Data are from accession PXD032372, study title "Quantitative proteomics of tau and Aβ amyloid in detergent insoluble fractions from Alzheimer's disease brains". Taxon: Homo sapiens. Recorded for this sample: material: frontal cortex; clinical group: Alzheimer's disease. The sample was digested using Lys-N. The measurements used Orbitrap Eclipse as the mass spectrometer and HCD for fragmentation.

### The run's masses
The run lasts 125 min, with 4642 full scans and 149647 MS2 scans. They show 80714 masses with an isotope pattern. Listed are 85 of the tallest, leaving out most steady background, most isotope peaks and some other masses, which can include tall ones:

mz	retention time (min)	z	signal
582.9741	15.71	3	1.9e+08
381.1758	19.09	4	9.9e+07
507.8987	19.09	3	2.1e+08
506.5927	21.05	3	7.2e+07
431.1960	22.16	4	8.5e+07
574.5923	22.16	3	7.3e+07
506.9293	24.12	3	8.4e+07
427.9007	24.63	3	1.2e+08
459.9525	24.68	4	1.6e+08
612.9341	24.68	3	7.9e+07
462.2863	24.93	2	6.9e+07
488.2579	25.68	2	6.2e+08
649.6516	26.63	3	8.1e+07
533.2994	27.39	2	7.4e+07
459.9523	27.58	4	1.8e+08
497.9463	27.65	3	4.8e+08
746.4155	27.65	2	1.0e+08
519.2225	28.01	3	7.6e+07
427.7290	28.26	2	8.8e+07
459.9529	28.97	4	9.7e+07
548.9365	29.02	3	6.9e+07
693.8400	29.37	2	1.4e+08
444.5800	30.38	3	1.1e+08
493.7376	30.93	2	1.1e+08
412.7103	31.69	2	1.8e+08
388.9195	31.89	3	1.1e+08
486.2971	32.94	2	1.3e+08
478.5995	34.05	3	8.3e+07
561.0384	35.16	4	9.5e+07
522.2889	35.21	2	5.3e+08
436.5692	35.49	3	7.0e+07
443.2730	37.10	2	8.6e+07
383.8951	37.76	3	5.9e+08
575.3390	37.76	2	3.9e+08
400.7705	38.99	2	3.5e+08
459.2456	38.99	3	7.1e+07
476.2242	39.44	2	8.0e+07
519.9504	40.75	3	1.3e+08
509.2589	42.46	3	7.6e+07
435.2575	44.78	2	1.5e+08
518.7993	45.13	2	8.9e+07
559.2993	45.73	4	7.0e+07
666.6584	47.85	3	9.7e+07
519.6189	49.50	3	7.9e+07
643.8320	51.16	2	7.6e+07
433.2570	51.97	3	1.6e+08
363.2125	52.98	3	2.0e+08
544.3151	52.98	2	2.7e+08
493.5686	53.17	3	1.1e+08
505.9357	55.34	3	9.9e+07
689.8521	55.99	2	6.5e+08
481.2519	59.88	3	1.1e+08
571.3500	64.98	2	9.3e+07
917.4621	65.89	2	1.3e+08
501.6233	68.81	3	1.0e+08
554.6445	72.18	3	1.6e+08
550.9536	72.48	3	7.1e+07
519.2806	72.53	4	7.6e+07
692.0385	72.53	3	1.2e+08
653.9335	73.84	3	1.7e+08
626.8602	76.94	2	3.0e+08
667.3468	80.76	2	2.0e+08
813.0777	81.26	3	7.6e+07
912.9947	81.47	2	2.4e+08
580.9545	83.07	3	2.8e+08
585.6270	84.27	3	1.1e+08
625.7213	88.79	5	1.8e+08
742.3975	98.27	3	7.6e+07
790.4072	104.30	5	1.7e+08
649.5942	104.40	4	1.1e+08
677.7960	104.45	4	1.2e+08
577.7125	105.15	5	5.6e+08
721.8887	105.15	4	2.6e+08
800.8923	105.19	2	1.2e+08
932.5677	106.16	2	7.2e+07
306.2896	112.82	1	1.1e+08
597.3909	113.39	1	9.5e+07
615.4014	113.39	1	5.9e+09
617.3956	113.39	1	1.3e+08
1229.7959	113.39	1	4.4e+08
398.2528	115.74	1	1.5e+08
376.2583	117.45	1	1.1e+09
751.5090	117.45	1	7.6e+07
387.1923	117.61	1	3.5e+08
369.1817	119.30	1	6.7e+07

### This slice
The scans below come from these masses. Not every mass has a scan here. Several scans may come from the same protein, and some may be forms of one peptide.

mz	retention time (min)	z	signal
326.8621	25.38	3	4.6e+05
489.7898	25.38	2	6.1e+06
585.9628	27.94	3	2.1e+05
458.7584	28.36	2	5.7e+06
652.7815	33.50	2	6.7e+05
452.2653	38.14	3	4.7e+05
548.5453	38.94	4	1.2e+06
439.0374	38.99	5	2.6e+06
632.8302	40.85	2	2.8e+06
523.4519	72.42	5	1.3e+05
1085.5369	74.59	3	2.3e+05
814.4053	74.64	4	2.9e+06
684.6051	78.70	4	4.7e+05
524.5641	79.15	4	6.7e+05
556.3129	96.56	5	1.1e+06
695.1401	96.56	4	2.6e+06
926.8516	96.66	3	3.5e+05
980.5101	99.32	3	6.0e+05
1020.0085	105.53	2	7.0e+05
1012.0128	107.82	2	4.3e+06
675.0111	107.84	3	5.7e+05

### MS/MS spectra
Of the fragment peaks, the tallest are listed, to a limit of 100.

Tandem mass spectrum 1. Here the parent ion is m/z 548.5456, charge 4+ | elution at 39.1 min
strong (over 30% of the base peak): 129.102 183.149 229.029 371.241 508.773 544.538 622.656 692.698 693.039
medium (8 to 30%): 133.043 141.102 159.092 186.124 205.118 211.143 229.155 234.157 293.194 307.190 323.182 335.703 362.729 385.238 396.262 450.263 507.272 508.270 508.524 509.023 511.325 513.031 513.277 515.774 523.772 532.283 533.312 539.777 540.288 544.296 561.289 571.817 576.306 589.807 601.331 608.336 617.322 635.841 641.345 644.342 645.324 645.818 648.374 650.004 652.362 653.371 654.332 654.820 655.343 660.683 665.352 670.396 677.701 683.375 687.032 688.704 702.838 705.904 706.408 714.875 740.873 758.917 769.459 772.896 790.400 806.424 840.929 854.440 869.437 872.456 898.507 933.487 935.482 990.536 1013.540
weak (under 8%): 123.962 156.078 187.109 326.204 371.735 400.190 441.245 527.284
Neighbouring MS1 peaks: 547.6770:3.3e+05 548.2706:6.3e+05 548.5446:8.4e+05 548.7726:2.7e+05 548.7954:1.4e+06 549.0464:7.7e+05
Annotation: 229.16 is y2 +LP; 326.20 is y3 +P; 511.33 is y5 +GK; 648.37 is y6 +H; 617.32 is y17^3; 186.12 is b2 +KG; 307.19 is b6^2; 670.40 is b7 +G; 335.70 is b7^2; 769.46 is b8 +V; 385.24 is b8^2; 898.51 is b9 +E; 1013.54 is b10 +D; 507.27 is b10^2; 635.84 is b12^2 +KE; 840.93 is b15^2 +SWH; 869.44 is b16^2 +G; 933.49 is b17^2 +K; 622.66 is b17^3; 692.70 is b19^3 +PL; 211.14 is y2-H2O; 702.84 is y12-H2O^2; 653.37 is b7-NH3; 441.25 is b9-NH3^2; 544.30 is prec-NH3^4; 323.18 is HGK internal; 396.26 is GKPL internal; 159.09 is W immonium; 693.04 is b19^3 M+1
Putative peptide: KGRGITGVEDKESWHGKPLP
Probability: 99%
From: Transketolase (TKT, P29401)

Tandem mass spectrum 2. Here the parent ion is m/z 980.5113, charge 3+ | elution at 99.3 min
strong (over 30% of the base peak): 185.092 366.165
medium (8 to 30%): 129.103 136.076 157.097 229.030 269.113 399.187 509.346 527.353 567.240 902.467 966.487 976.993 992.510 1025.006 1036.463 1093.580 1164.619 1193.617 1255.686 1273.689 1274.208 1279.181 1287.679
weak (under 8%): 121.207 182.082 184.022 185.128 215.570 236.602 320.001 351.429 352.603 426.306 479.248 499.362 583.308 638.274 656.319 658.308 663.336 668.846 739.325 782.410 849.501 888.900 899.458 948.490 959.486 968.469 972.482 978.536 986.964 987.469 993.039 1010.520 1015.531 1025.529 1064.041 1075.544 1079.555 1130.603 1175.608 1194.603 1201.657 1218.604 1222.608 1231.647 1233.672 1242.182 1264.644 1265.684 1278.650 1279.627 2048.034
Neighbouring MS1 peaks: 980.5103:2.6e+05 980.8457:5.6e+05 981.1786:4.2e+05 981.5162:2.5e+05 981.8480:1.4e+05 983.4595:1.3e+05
Annotation: 182.08 is y1 +Y; 269.11 is y2 +S; 366.17 is y3 +P; 479.25 is y4 +L; 663.34 is y6 +PS; 966.49 is y8 +RM[Oxidation]; 1079.56 is y9 +I; 1193.62 is y10 +N; 1264.64 is y11 +A; 426.31 is b4; 527.35 is b5 +T; 1093.58 is b10; 1164.62 is b11 +A; 1287.68 is b24^2; 902.47 is y8-CH4SO; 1175.61 is y10-H2O; 972.48 is y18-H2O^2; 509.35 is b5-H2O; 978.54 is b19-H2O^2; 1130.60 is b21-NH3^2; 1222.61 is b23-NH3^2; 1279.18 is b24-NH3^2; 499.36 is a5; 157.10 is PS-CO internal; 185.09 is PS internal; 185.13 is LA internal; 399.19 is PSVD internal; 567.24 is PPQED internal; 583.31 is PSVDIA internal; 638.27 is PPQEDA internal; 136.08 is Y immonium
Putative peptide: KILATPPQEDAPSVDIANIRM[Oxidation]PSLPSY
Probability: 99%
From: Transketolase (TKT, P29401)

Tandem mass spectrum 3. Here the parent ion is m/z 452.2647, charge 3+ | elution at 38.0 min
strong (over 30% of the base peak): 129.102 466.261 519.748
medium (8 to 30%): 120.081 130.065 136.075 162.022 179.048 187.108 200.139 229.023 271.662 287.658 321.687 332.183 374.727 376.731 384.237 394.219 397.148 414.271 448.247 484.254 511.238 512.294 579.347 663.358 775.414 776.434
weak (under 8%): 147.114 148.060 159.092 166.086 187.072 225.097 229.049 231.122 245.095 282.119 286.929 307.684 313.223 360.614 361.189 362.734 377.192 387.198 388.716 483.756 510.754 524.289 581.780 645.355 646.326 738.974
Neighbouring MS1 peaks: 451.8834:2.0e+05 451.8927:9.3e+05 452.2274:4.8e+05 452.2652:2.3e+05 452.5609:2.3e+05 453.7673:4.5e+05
Annotation: 166.09 is y1 +F; 466.26 is y4 +AKT; 579.35 is y5 +I; 394.22 is b3 +KHQ; 663.36 is b6 +PTA; 332.18 is b6^2; 776.43 is b7 +I; 448.25 is y4-H2O; 377.19 is b3-NH3; 287.66 is b5-H2O^2; 645.36 is b6-H2O; 646.33 is b6-NH3; 313.22 is IAK internal; 414.27 is IAKT internal; 120.08 is F immonium
Putative peptide: KHQPTAIIAKTF
Probability: 90%
From: Transketolase (TKT, P29401)

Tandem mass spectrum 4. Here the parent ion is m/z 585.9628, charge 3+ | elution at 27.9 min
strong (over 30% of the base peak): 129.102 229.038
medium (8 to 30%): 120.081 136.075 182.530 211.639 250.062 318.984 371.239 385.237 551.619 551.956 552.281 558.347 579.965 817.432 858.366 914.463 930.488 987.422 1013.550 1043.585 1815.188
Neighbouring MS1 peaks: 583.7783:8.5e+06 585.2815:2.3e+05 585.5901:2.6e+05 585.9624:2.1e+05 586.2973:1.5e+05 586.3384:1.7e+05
Annotation: 858.37 is y7; 987.42 is y8 +E; 385.24 is b8^2; 1013.55 is b10 +ED; 579.97 is prec-H2O^3
Putative peptide: KGRGITGVEDKESWHG
Probability: 60%
From: Transketolase (TKT, P29401), if the peptide is right

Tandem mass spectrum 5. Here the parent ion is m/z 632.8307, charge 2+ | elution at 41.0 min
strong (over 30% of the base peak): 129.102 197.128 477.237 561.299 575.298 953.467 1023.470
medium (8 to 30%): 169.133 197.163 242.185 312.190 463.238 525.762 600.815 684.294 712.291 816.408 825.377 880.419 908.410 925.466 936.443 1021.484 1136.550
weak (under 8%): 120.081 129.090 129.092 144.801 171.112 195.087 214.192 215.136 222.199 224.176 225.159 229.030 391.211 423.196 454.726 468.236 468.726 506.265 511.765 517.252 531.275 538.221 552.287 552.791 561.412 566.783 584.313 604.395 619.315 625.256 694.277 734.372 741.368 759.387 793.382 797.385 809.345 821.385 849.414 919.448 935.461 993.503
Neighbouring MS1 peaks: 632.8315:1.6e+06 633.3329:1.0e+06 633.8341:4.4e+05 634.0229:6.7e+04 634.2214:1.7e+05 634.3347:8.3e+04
Annotation: 215.14 is y2 +VP; 312.19 is y3 +P; 506.27 is y5 +GH; 734.37 is y7 +LD; 849.41 is y8 +D; 936.44 is y9 +S; 468.73 is y9^2; 1023.47 is y10 +S; 1136.55 is y11 +I; 242.19 is b2 +KI; 531.28 is b5 +SSD; 759.39 is b7 +LD; 816.41 is b8 +G; 953.47 is b9 +H; 477.24 is b9^2; 525.76 is b10^2 +P; 575.30 is b11^2 +V; 197.13 is y2-H2O; 224.18 is b2-H2O; 225.16 is b2-NH3; 741.37 is b7-H2O; 935.46 is b9-H2O; 468.24 is b9-H2O^2; 517.25 is b10-NH3^2; 566.78 is b11-NH3^2; 214.19 is a2; 925.47 is a9; 195.09 is GH internal; 423.20 is LDGH internal
Putative peptide: KISSDLDGHPVP
Probability: 99%
From: Transketolase (TKT, P29401)

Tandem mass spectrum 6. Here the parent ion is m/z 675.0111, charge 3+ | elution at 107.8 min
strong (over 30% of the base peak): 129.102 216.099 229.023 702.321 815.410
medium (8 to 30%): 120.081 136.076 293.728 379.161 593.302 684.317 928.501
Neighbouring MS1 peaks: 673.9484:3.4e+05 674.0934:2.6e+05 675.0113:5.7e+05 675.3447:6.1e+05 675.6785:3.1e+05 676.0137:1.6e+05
Annotation: 702.32 is b6; 815.41 is b7 +I; 928.50 is b8 +I; 593.30 is b10^2 +QE; 216.10 is y2-H2O; 684.32 is b6-H2O; 379.16 is YSQ internal; 136.08 is Y immonium
Putative peptide: KNMAEQIIQEIYSQIQS
Probability: 90%
From: Transketolase (TKT, P29401)

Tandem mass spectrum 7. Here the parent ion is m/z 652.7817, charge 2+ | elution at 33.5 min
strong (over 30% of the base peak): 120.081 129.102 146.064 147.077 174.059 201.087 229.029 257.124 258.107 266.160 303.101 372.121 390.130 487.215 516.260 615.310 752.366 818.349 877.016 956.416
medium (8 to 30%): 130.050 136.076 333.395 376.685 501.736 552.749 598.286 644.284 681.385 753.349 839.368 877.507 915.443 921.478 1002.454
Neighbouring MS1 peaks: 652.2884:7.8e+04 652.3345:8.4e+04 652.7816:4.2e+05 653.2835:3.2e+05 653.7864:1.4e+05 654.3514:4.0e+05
Annotation: 147.08 is y1 +Q; 487.22 is y4 +PDQ; 615.31 is y5 +K; 752.37 is y6 +H; 376.69 is y6^2; 915.44 is y7 +Y; 1002.45 is y8 +S; 501.74 is y8^2; 174.06 is b1 +[Acetyl]-M; 303.10 is b2 +E; 390.13 is b3 +S; 818.35 is b6 +YHK; 130.05 is y1-NH3; 257.12 is y2-H2O; 258.11 is y2-NH3; 598.29 is y5-NH3; 372.12 is b3-H2O; 146.06 is a1; 266.16 is HK internal; 516.26 is SYHK internal; 136.08 is Y immonium
Putative peptide: [Acetyl]-MESYHKPDQQ
Probability: 99%
From: Transketolase (TKT, P29401)

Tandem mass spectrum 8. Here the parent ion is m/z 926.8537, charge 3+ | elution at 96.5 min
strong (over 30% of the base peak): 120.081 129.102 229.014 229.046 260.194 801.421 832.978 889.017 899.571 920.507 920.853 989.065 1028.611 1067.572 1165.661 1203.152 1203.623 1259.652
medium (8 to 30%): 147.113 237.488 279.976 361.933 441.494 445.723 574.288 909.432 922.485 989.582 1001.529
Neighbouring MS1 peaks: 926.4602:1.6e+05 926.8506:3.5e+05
Annotation: 147.11 is y1 +K; 260.19 is y2 +L; 899.57 is y9; 1028.61 is y10 +E; 1165.66 is y11 +H; 889.02 is y18^2; 989.07 is y20^2 +TV; 574.29 is b5; 801.42 is b7 +QV; 1001.53 is b9 +TV; 1067.57 is b21^2; 1203.15 is b24^2 +AAE; 129.10 is y1-H2O; 920.51 is prec-H2O^3; 920.85 is prec-NH3^3
Putative peptide: KSKDDQVTVIGAGVTLHEALAAAELLK via the M+1 peak
Probability: 90%
From: Transketolase (TKT, P29401)

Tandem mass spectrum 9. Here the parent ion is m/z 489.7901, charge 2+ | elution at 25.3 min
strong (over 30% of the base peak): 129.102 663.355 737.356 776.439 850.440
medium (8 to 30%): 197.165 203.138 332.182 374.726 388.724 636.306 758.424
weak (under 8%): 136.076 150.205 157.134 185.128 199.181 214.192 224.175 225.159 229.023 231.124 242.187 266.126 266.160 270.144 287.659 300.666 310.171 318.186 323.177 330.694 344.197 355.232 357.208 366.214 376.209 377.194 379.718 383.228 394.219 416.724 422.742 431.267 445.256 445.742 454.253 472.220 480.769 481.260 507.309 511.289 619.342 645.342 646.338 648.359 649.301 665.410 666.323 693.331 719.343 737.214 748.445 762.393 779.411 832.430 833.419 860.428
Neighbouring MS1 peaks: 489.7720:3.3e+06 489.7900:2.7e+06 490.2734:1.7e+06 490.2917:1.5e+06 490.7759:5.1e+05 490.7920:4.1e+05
Compared with scan 3, the neutral mass is about 376.21 Da lighter. Recurring here: scan 3's b3, b6, b6^2 and b7. Shifted by that mass: scan 3's y5 to 203.14 (y2 here).
Annotation: 203.14 is y2 +IA; 266.16 is b2 +KH; 394.22 is b3 +Q; 663.36 is b6 +PTA; 332.18 is b6^2; 776.44 is b7 +I; 388.72 is b7^2; 185.13 is y2-H2O; 376.21 is b3-H2O; 377.19 is b3-NH3; 287.66 is b5-H2O^2; 645.34 is b6-H2O; 323.18 is b6-H2O^2; 758.42 is b7-H2O; 379.72 is b7-H2O^2; 748.45 is a7; 270.14 is PTA internal; 383.23 is PTAI internal
Putative peptide: KHQPTAIIA
Probability: 99%
From: Transketolase (TKT, P29401)

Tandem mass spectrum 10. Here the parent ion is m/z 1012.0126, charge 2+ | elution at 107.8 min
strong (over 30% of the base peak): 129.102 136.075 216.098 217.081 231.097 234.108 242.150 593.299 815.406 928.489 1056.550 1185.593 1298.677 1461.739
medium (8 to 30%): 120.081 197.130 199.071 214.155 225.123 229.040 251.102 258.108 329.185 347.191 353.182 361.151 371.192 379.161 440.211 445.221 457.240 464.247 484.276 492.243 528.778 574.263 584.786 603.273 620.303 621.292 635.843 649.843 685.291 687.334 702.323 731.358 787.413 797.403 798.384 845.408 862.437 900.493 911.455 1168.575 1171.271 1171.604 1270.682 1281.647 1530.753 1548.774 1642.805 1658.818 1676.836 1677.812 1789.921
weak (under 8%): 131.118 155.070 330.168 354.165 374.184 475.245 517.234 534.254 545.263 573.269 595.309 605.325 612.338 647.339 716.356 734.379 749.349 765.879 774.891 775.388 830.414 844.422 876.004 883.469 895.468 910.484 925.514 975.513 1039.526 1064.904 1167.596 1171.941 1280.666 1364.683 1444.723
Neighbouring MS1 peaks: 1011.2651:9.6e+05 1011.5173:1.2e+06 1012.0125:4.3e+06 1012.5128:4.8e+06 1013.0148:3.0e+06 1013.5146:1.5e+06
The same neutral mass as scan 6, in a different charge state and at about the same time. Shared peaks include that scan's b6, b7, b8 and b10^2.
Annotation: 234.11 is y2 +QS; 347.19 is y3 +I; 475.25 is y4 +Q; 374.18 is b3 +KNM; 445.22 is b4 +A; 574.26 is b5 +E; 702.32 is b6 +Q; 815.41 is b7 +I; 928.49 is b8 +I; 1056.55 is b9 +Q; 528.78 is b9^2; 1185.59 is b10 +E; 593.30 is b10^2; 1298.68 is b11 +I; 649.84 is b11^2; 1461.74 is b12 +Y; 1548.77 is b13 +S; 774.89 is b13^2; 1676.84 is b14 +Q; 1789.92 is b15 +I; 895.47 is b15^2; 216.10 is y2-H2O; 217.08 is y2-NH3; 329.19 is y3-H2O; 330.17 is y3-NH3; 457.24 is y4-H2O; 545.26 is y5-NH3; 685.29 is b6-NH3; 797.40 is b7-H2O; 798.38 is b7-NH3; 910.48 is b8-H2O; 911.46 is b8-NH3; 1039.53 is b9-NH3; 1167.60 is b10-H2O; 1168.58 is b10-NH3; 584.79 is b10-NH3^2; 1280.67 is b11-H2O; 1281.65 is b11-NH3; 1444.72 is b12-NH3; 1530.75 is b13-H2O; 765.88 is b13-H2O^2; 1658.82 is b14-H2O; 830.41 is b14-NH3^2; 787.41 is a7; 900.49 is a8; 1270.68 is a11; 214.16 is QI-CO internal; 242.15 is QI internal; 251.10 is YS internal; 258.11 is EQ internal; 353.18 is EQI-H2O internal; 361.15 is YSQ-H2O internal; 371.19 is EQI internal; 379.16 is YSQ internal; 484.28 is EQII internal; 492.24 is IYSQ internal; 534.25 is QEIY internal; 136.08 is Y immonium; 775.39 is b13^2 M+1
Putative peptide: KNMAEQIIQEIYSQIQS
Probability: 99%
From: Transketolase (TKT, P29401)

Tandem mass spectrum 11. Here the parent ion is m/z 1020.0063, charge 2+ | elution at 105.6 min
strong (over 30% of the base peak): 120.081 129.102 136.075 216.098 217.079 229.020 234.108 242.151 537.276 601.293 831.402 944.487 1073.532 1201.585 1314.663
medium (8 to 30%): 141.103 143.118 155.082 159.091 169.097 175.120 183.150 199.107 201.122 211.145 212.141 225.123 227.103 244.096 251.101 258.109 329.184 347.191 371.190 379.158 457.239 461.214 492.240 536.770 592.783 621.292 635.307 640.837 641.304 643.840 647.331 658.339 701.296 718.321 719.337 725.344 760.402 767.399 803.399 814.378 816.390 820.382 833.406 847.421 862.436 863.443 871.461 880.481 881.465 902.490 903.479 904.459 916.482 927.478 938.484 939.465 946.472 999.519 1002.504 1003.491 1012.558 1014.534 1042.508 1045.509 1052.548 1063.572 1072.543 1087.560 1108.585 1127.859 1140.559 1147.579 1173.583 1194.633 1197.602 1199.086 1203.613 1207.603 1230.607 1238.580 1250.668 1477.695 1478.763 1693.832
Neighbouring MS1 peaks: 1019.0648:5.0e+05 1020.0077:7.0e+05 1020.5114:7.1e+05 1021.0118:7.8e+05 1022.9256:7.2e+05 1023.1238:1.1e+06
Relative to scan 6, the neutral mass is about 15.99 Da heavier. Shifted by that mass, divided by the ion's charge: scan 6's b6 to 718.32, b7 to 831.40, b8 to 944.49, b10^2 to 601.29.
Annotation: 234.11 is y2 +QS; 347.19 is y3 +I; 725.34 is y6 +YSQ; 461.21 is b4; 718.32 is b6 +EQ; 831.40 is b7 +I; 944.49 is b8 +I; 1072.54 is b9 +Q; 536.77 is b9^2; 1201.59 is b10 +E; 601.29 is b10^2; 1314.66 is b11 +I; 216.10 is y2-H2O; 217.08 is y2-NH3; 329.18 is y3-H2O; 457.24 is y4-H2O; 701.30 is b6-NH3; 767.40 is b7-CH4SO; 814.38 is b7-NH3; 880.48 is b8-CH4SO; 592.78 is b10-NH3^2; 1250.67 is b11-CH4SO; 1173.58 is a10; 371.19 is EQI internal; 379.16 is YSQ internal; 492.24 is IYSQ internal; 136.08 is Y immonium
Putative peptide: KNM[Oxidation]AEQIIQEIYSQIQS
Probability: 99%
From: Transketolase (TKT, P29401)

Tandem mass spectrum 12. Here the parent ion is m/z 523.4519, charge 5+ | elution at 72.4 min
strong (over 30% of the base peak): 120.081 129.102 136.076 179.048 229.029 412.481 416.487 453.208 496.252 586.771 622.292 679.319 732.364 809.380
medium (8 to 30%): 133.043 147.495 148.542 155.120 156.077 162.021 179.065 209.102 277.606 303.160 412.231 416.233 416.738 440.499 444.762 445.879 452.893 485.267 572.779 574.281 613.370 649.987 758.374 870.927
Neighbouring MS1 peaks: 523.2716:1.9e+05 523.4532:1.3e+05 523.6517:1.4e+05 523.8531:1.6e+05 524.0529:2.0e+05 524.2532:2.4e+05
Annotation: 179.05 is y1 +C[Carbamidomethyl]; 574.28 is b4; 586.77 is b9^2; 622.29 is b10^2 +A; 452.89 is b11^3 +I; 870.93 is b15^2; 453.21 is HSVE internal; 120.08 is F immonium; 133.04 is C(cam) immonium
Putative peptide: KRC[Carbamidomethyl]EAFGWHAIIVDGHSVEELC[Carbamidomethyl]
Probability: 90%
From: Transketolase (TKT, P29401)

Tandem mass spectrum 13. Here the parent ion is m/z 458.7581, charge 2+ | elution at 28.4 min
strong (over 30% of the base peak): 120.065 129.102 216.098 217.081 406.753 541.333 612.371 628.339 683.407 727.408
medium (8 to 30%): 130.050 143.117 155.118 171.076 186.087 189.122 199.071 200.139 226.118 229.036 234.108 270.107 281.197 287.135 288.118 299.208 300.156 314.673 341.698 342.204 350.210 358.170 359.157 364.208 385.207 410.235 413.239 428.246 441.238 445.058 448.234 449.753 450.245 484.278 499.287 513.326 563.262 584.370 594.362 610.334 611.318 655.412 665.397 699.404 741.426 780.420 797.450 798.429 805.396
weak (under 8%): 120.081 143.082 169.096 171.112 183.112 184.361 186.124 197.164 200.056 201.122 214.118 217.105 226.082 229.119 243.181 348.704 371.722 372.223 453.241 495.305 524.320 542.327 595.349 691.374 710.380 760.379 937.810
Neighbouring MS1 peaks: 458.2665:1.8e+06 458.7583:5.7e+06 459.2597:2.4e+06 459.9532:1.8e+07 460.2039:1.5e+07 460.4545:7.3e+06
Annotation: 120.07 is y1 +T; 234.11 is y2 +N; 200.14 is b2 +KA; 299.21 is b3 +V; 428.25 is b4 +E; 541.33 is b5 +L; 612.37 is b6 +A; 683.41 is b7 +A; 342.20 is b7^2; 797.45 is b8 +N; 216.10 is y2-H2O; 217.08 is y2-NH3; 287.14 is y3-H2O; 288.12 is y3-NH3; 358.17 is y4-H2O; 359.16 is y4-NH3; 183.11 is b2-NH3; 281.20 is b3-H2O; 410.24 is b4-H2O; 594.36 is b6-H2O; 595.35 is b6-NH3; 665.40 is b7-H2O; 780.42 is b8-NH3; 655.41 is a7; 449.75 is prec-H2O^2; 450.25 is prec-NH3^2; 143.08 is AA internal; 143.12 is AV-CO internal; 171.11 is AV internal; 186.09 is AN internal; 201.12 is VE-CO internal; 229.12 is VE internal; 300.16 is AVE internal; 385.21 is ELAA internal; 413.24 is AVEL internal
Putative peptide: KAVELAANT
Probability: 99%
From: Transketolase (TKT, P29401)

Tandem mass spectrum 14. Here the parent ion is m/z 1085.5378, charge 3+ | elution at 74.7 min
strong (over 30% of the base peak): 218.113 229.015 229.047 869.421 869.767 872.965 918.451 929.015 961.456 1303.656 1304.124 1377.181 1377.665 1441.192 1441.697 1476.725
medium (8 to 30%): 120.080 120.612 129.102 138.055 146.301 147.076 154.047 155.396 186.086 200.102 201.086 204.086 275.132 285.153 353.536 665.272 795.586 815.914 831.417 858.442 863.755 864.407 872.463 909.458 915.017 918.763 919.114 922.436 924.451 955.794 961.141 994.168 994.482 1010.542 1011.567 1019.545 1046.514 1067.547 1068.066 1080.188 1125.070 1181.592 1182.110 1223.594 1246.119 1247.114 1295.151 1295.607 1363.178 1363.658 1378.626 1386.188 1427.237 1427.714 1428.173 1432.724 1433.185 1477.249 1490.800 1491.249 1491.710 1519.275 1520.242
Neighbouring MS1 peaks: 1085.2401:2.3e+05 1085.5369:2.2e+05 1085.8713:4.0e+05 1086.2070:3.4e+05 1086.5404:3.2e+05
Annotation: 218.11 is y2 +QA; 275.13 is y3 +G; 815.91 is b14^2; 872.46 is b15^2 +I; 929.02 is b16^2 +I; 1010.54 is b17^2 +Y; 1067.55 is b18^2 +N; 1181.59 is b20^2 +NN; 1246.12 is b21^2 +E; 1303.66 is b22^2 +D; 1377.18 is b23^2 +F; 1441.19 is b24^2 +Q; 1519.28 is b26^2 +VG; 200.10 is y2-H2O; 201.09 is y2-NH3; 858.44 is b7-NH3; 1295.15 is b22-NH3^2; 285.15 is QVG internal; 120.08 is F immonium; 872.97 is b15^2 M+1; 1441.70 is b24^2 M+1
Putative peptide: KGIC[Carbamidomethyl]FIRTSRPENAIIYNNNEDFQVGQA
Probability: 90%
From: Transketolase (TKT, P29401)

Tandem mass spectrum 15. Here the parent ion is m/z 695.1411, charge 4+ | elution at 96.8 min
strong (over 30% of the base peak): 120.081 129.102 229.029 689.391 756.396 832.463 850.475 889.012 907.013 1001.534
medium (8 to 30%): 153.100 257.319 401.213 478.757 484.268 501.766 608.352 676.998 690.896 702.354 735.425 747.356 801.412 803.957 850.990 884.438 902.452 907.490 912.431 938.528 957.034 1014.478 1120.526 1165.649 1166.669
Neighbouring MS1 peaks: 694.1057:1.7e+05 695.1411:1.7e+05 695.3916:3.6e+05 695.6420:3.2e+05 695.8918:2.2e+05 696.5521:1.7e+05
Annotation: 1165.65 is y11; 803.96 is y16^2; 832.46 is y17^2 +G; 889.01 is y18^2 +I; 735.43 is y22^3; 702.35 is b6; 801.41 is b7 +V; 401.21 is b7^2; 902.45 is b8 +T; 1001.53 is b9 +V; 129.10 is y1-H2O; 884.44 is b8-H2O; 690.90 is prec-NH3^4
Putative peptide: KSKDDQVTVIGAGVTLHEALAAAELLK
Probability: 90%
From: Transketolase (TKT, P29401)

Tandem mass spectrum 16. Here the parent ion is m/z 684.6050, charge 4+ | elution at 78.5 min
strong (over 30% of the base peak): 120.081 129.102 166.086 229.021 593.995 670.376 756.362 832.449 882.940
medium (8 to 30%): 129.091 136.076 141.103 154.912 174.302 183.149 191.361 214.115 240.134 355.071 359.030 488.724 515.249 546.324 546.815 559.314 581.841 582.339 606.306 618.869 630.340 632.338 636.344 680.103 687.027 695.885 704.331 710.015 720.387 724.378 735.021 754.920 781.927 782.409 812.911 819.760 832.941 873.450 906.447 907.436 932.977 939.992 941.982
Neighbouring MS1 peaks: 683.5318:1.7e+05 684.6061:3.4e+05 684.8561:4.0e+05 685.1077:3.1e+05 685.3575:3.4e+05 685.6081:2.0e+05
Annotation: 166.09 is y1 +F; 546.32 is b10^2; 581.84 is b11^2 +A; 695.89 is b13^2 +LD; 781.93 is b15^2 +GD; 832.45 is b16^2 +T; 819.76 is b23^3; 141.10 is b3-H2O^2; 680.10 is prec-H2O^4; 120.08 is F immonium; 582.34 is b11^2 M+1
Putative peptide: KLGHASDRIIALDGDTKNSTFSEIF
Probability: 90%
From: Transketolase (TKT, P29401)

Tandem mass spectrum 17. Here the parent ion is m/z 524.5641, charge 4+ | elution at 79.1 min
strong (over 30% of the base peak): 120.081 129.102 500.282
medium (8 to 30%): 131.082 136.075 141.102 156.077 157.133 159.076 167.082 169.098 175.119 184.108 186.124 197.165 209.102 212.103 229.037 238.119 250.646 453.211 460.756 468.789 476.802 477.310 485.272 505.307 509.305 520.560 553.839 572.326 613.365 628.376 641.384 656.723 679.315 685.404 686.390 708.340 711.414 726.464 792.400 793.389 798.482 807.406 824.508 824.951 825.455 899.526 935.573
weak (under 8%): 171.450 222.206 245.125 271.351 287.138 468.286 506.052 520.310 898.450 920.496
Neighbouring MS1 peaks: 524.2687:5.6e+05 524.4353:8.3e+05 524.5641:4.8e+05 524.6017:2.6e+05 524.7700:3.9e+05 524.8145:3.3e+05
Annotation: 175.12 is y1 +R; 500.28 is y4 +PLD; 250.65 is y4^2; 685.40 is y5 +K[Carbamidomethyl]; 798.48 is y6 +I; 899.53 is y7 +T; 572.33 is y9^2 +PF; 686.39 is y11^2 +LD; 476.80 is b8^2; 935.57 is b8-NH3; 468.29 is b8-NH3^2; 520.31 is prec-NH3^4; 120.08 is F immonium
Putative peptide: KINIRVLDPFTIK[Carbamidomethyl]PLDR
Probability: 35%
From: Transketolase (TKT, P29401), if the peptide is right

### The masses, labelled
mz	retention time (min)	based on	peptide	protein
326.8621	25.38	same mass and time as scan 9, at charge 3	KHQPTAIIA	TKT
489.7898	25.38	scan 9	KHQPTAIIA	TKT
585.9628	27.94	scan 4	KGRGITGVEDKESWHG (uncertain)	TKT, if the peptide is right
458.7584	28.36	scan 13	KAVELAANT	TKT
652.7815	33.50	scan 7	[Acetyl]-MESYHKPDQQ	TKT
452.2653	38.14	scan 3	KHQPTAIIAKTF	TKT
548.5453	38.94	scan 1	KGRGITGVEDKESWHGKPLP	TKT
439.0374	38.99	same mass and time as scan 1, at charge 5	KGRGITGVEDKESWHGKPLP	TKT
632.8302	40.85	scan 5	KISSDLDGHPVP	TKT
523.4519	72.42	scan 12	KRC[Carbamidomethyl]EAFGWHAIIVDGHSVEELC[Carbamidomethyl]	TKT
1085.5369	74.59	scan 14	KGIC[Carbamidomethyl]FIRTSRPENAIIYNNNEDFQVGQA	TKT
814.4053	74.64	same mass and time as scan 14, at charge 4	KGIC[Carbamidomethyl]FIRTSRPENAIIYNNNEDFQVGQA	TKT
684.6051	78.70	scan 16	KLGHASDRIIALDGDTKNSTFSEIF	TKT
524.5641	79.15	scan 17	KINIRVLDPFTIK[Carbamidomethyl]PLDR (only a guess)	TKT, if the peptide is right
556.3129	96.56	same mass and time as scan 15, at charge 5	KSKDDQVTVIGAGVTLHEALAAAELLK	TKT
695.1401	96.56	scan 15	KSKDDQVTVIGAGVTLHEALAAAELLK	TKT
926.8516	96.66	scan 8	KSKDDQVTVIGAGVTLHEALAAAELLK via the M+1 peak	TKT
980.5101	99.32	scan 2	KILATPPQEDAPSVDIANIRM[Oxidation]PSLPSY	TKT
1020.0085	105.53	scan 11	KNM[Oxidation]AEQIIQEIYSQIQS	TKT
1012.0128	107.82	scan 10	KNMAEQIIQEIYSQIQS	TKT
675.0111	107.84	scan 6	KNMAEQIIQEIYSQIQS	TKT

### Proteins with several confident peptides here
- Scans 1, 2, 3, 5, 6, 7, 8, 9, 10, 11, 12, 13, 14, 15 and 16: 12 peptides of Transketolase (TKT, P29401). These scans cover residues 1-10, 102-113, 204-225, 232-280, 283-309, 327-351, 456-492 and 497-523 of its 623 residues. Scans 4 and 17 may belong here too.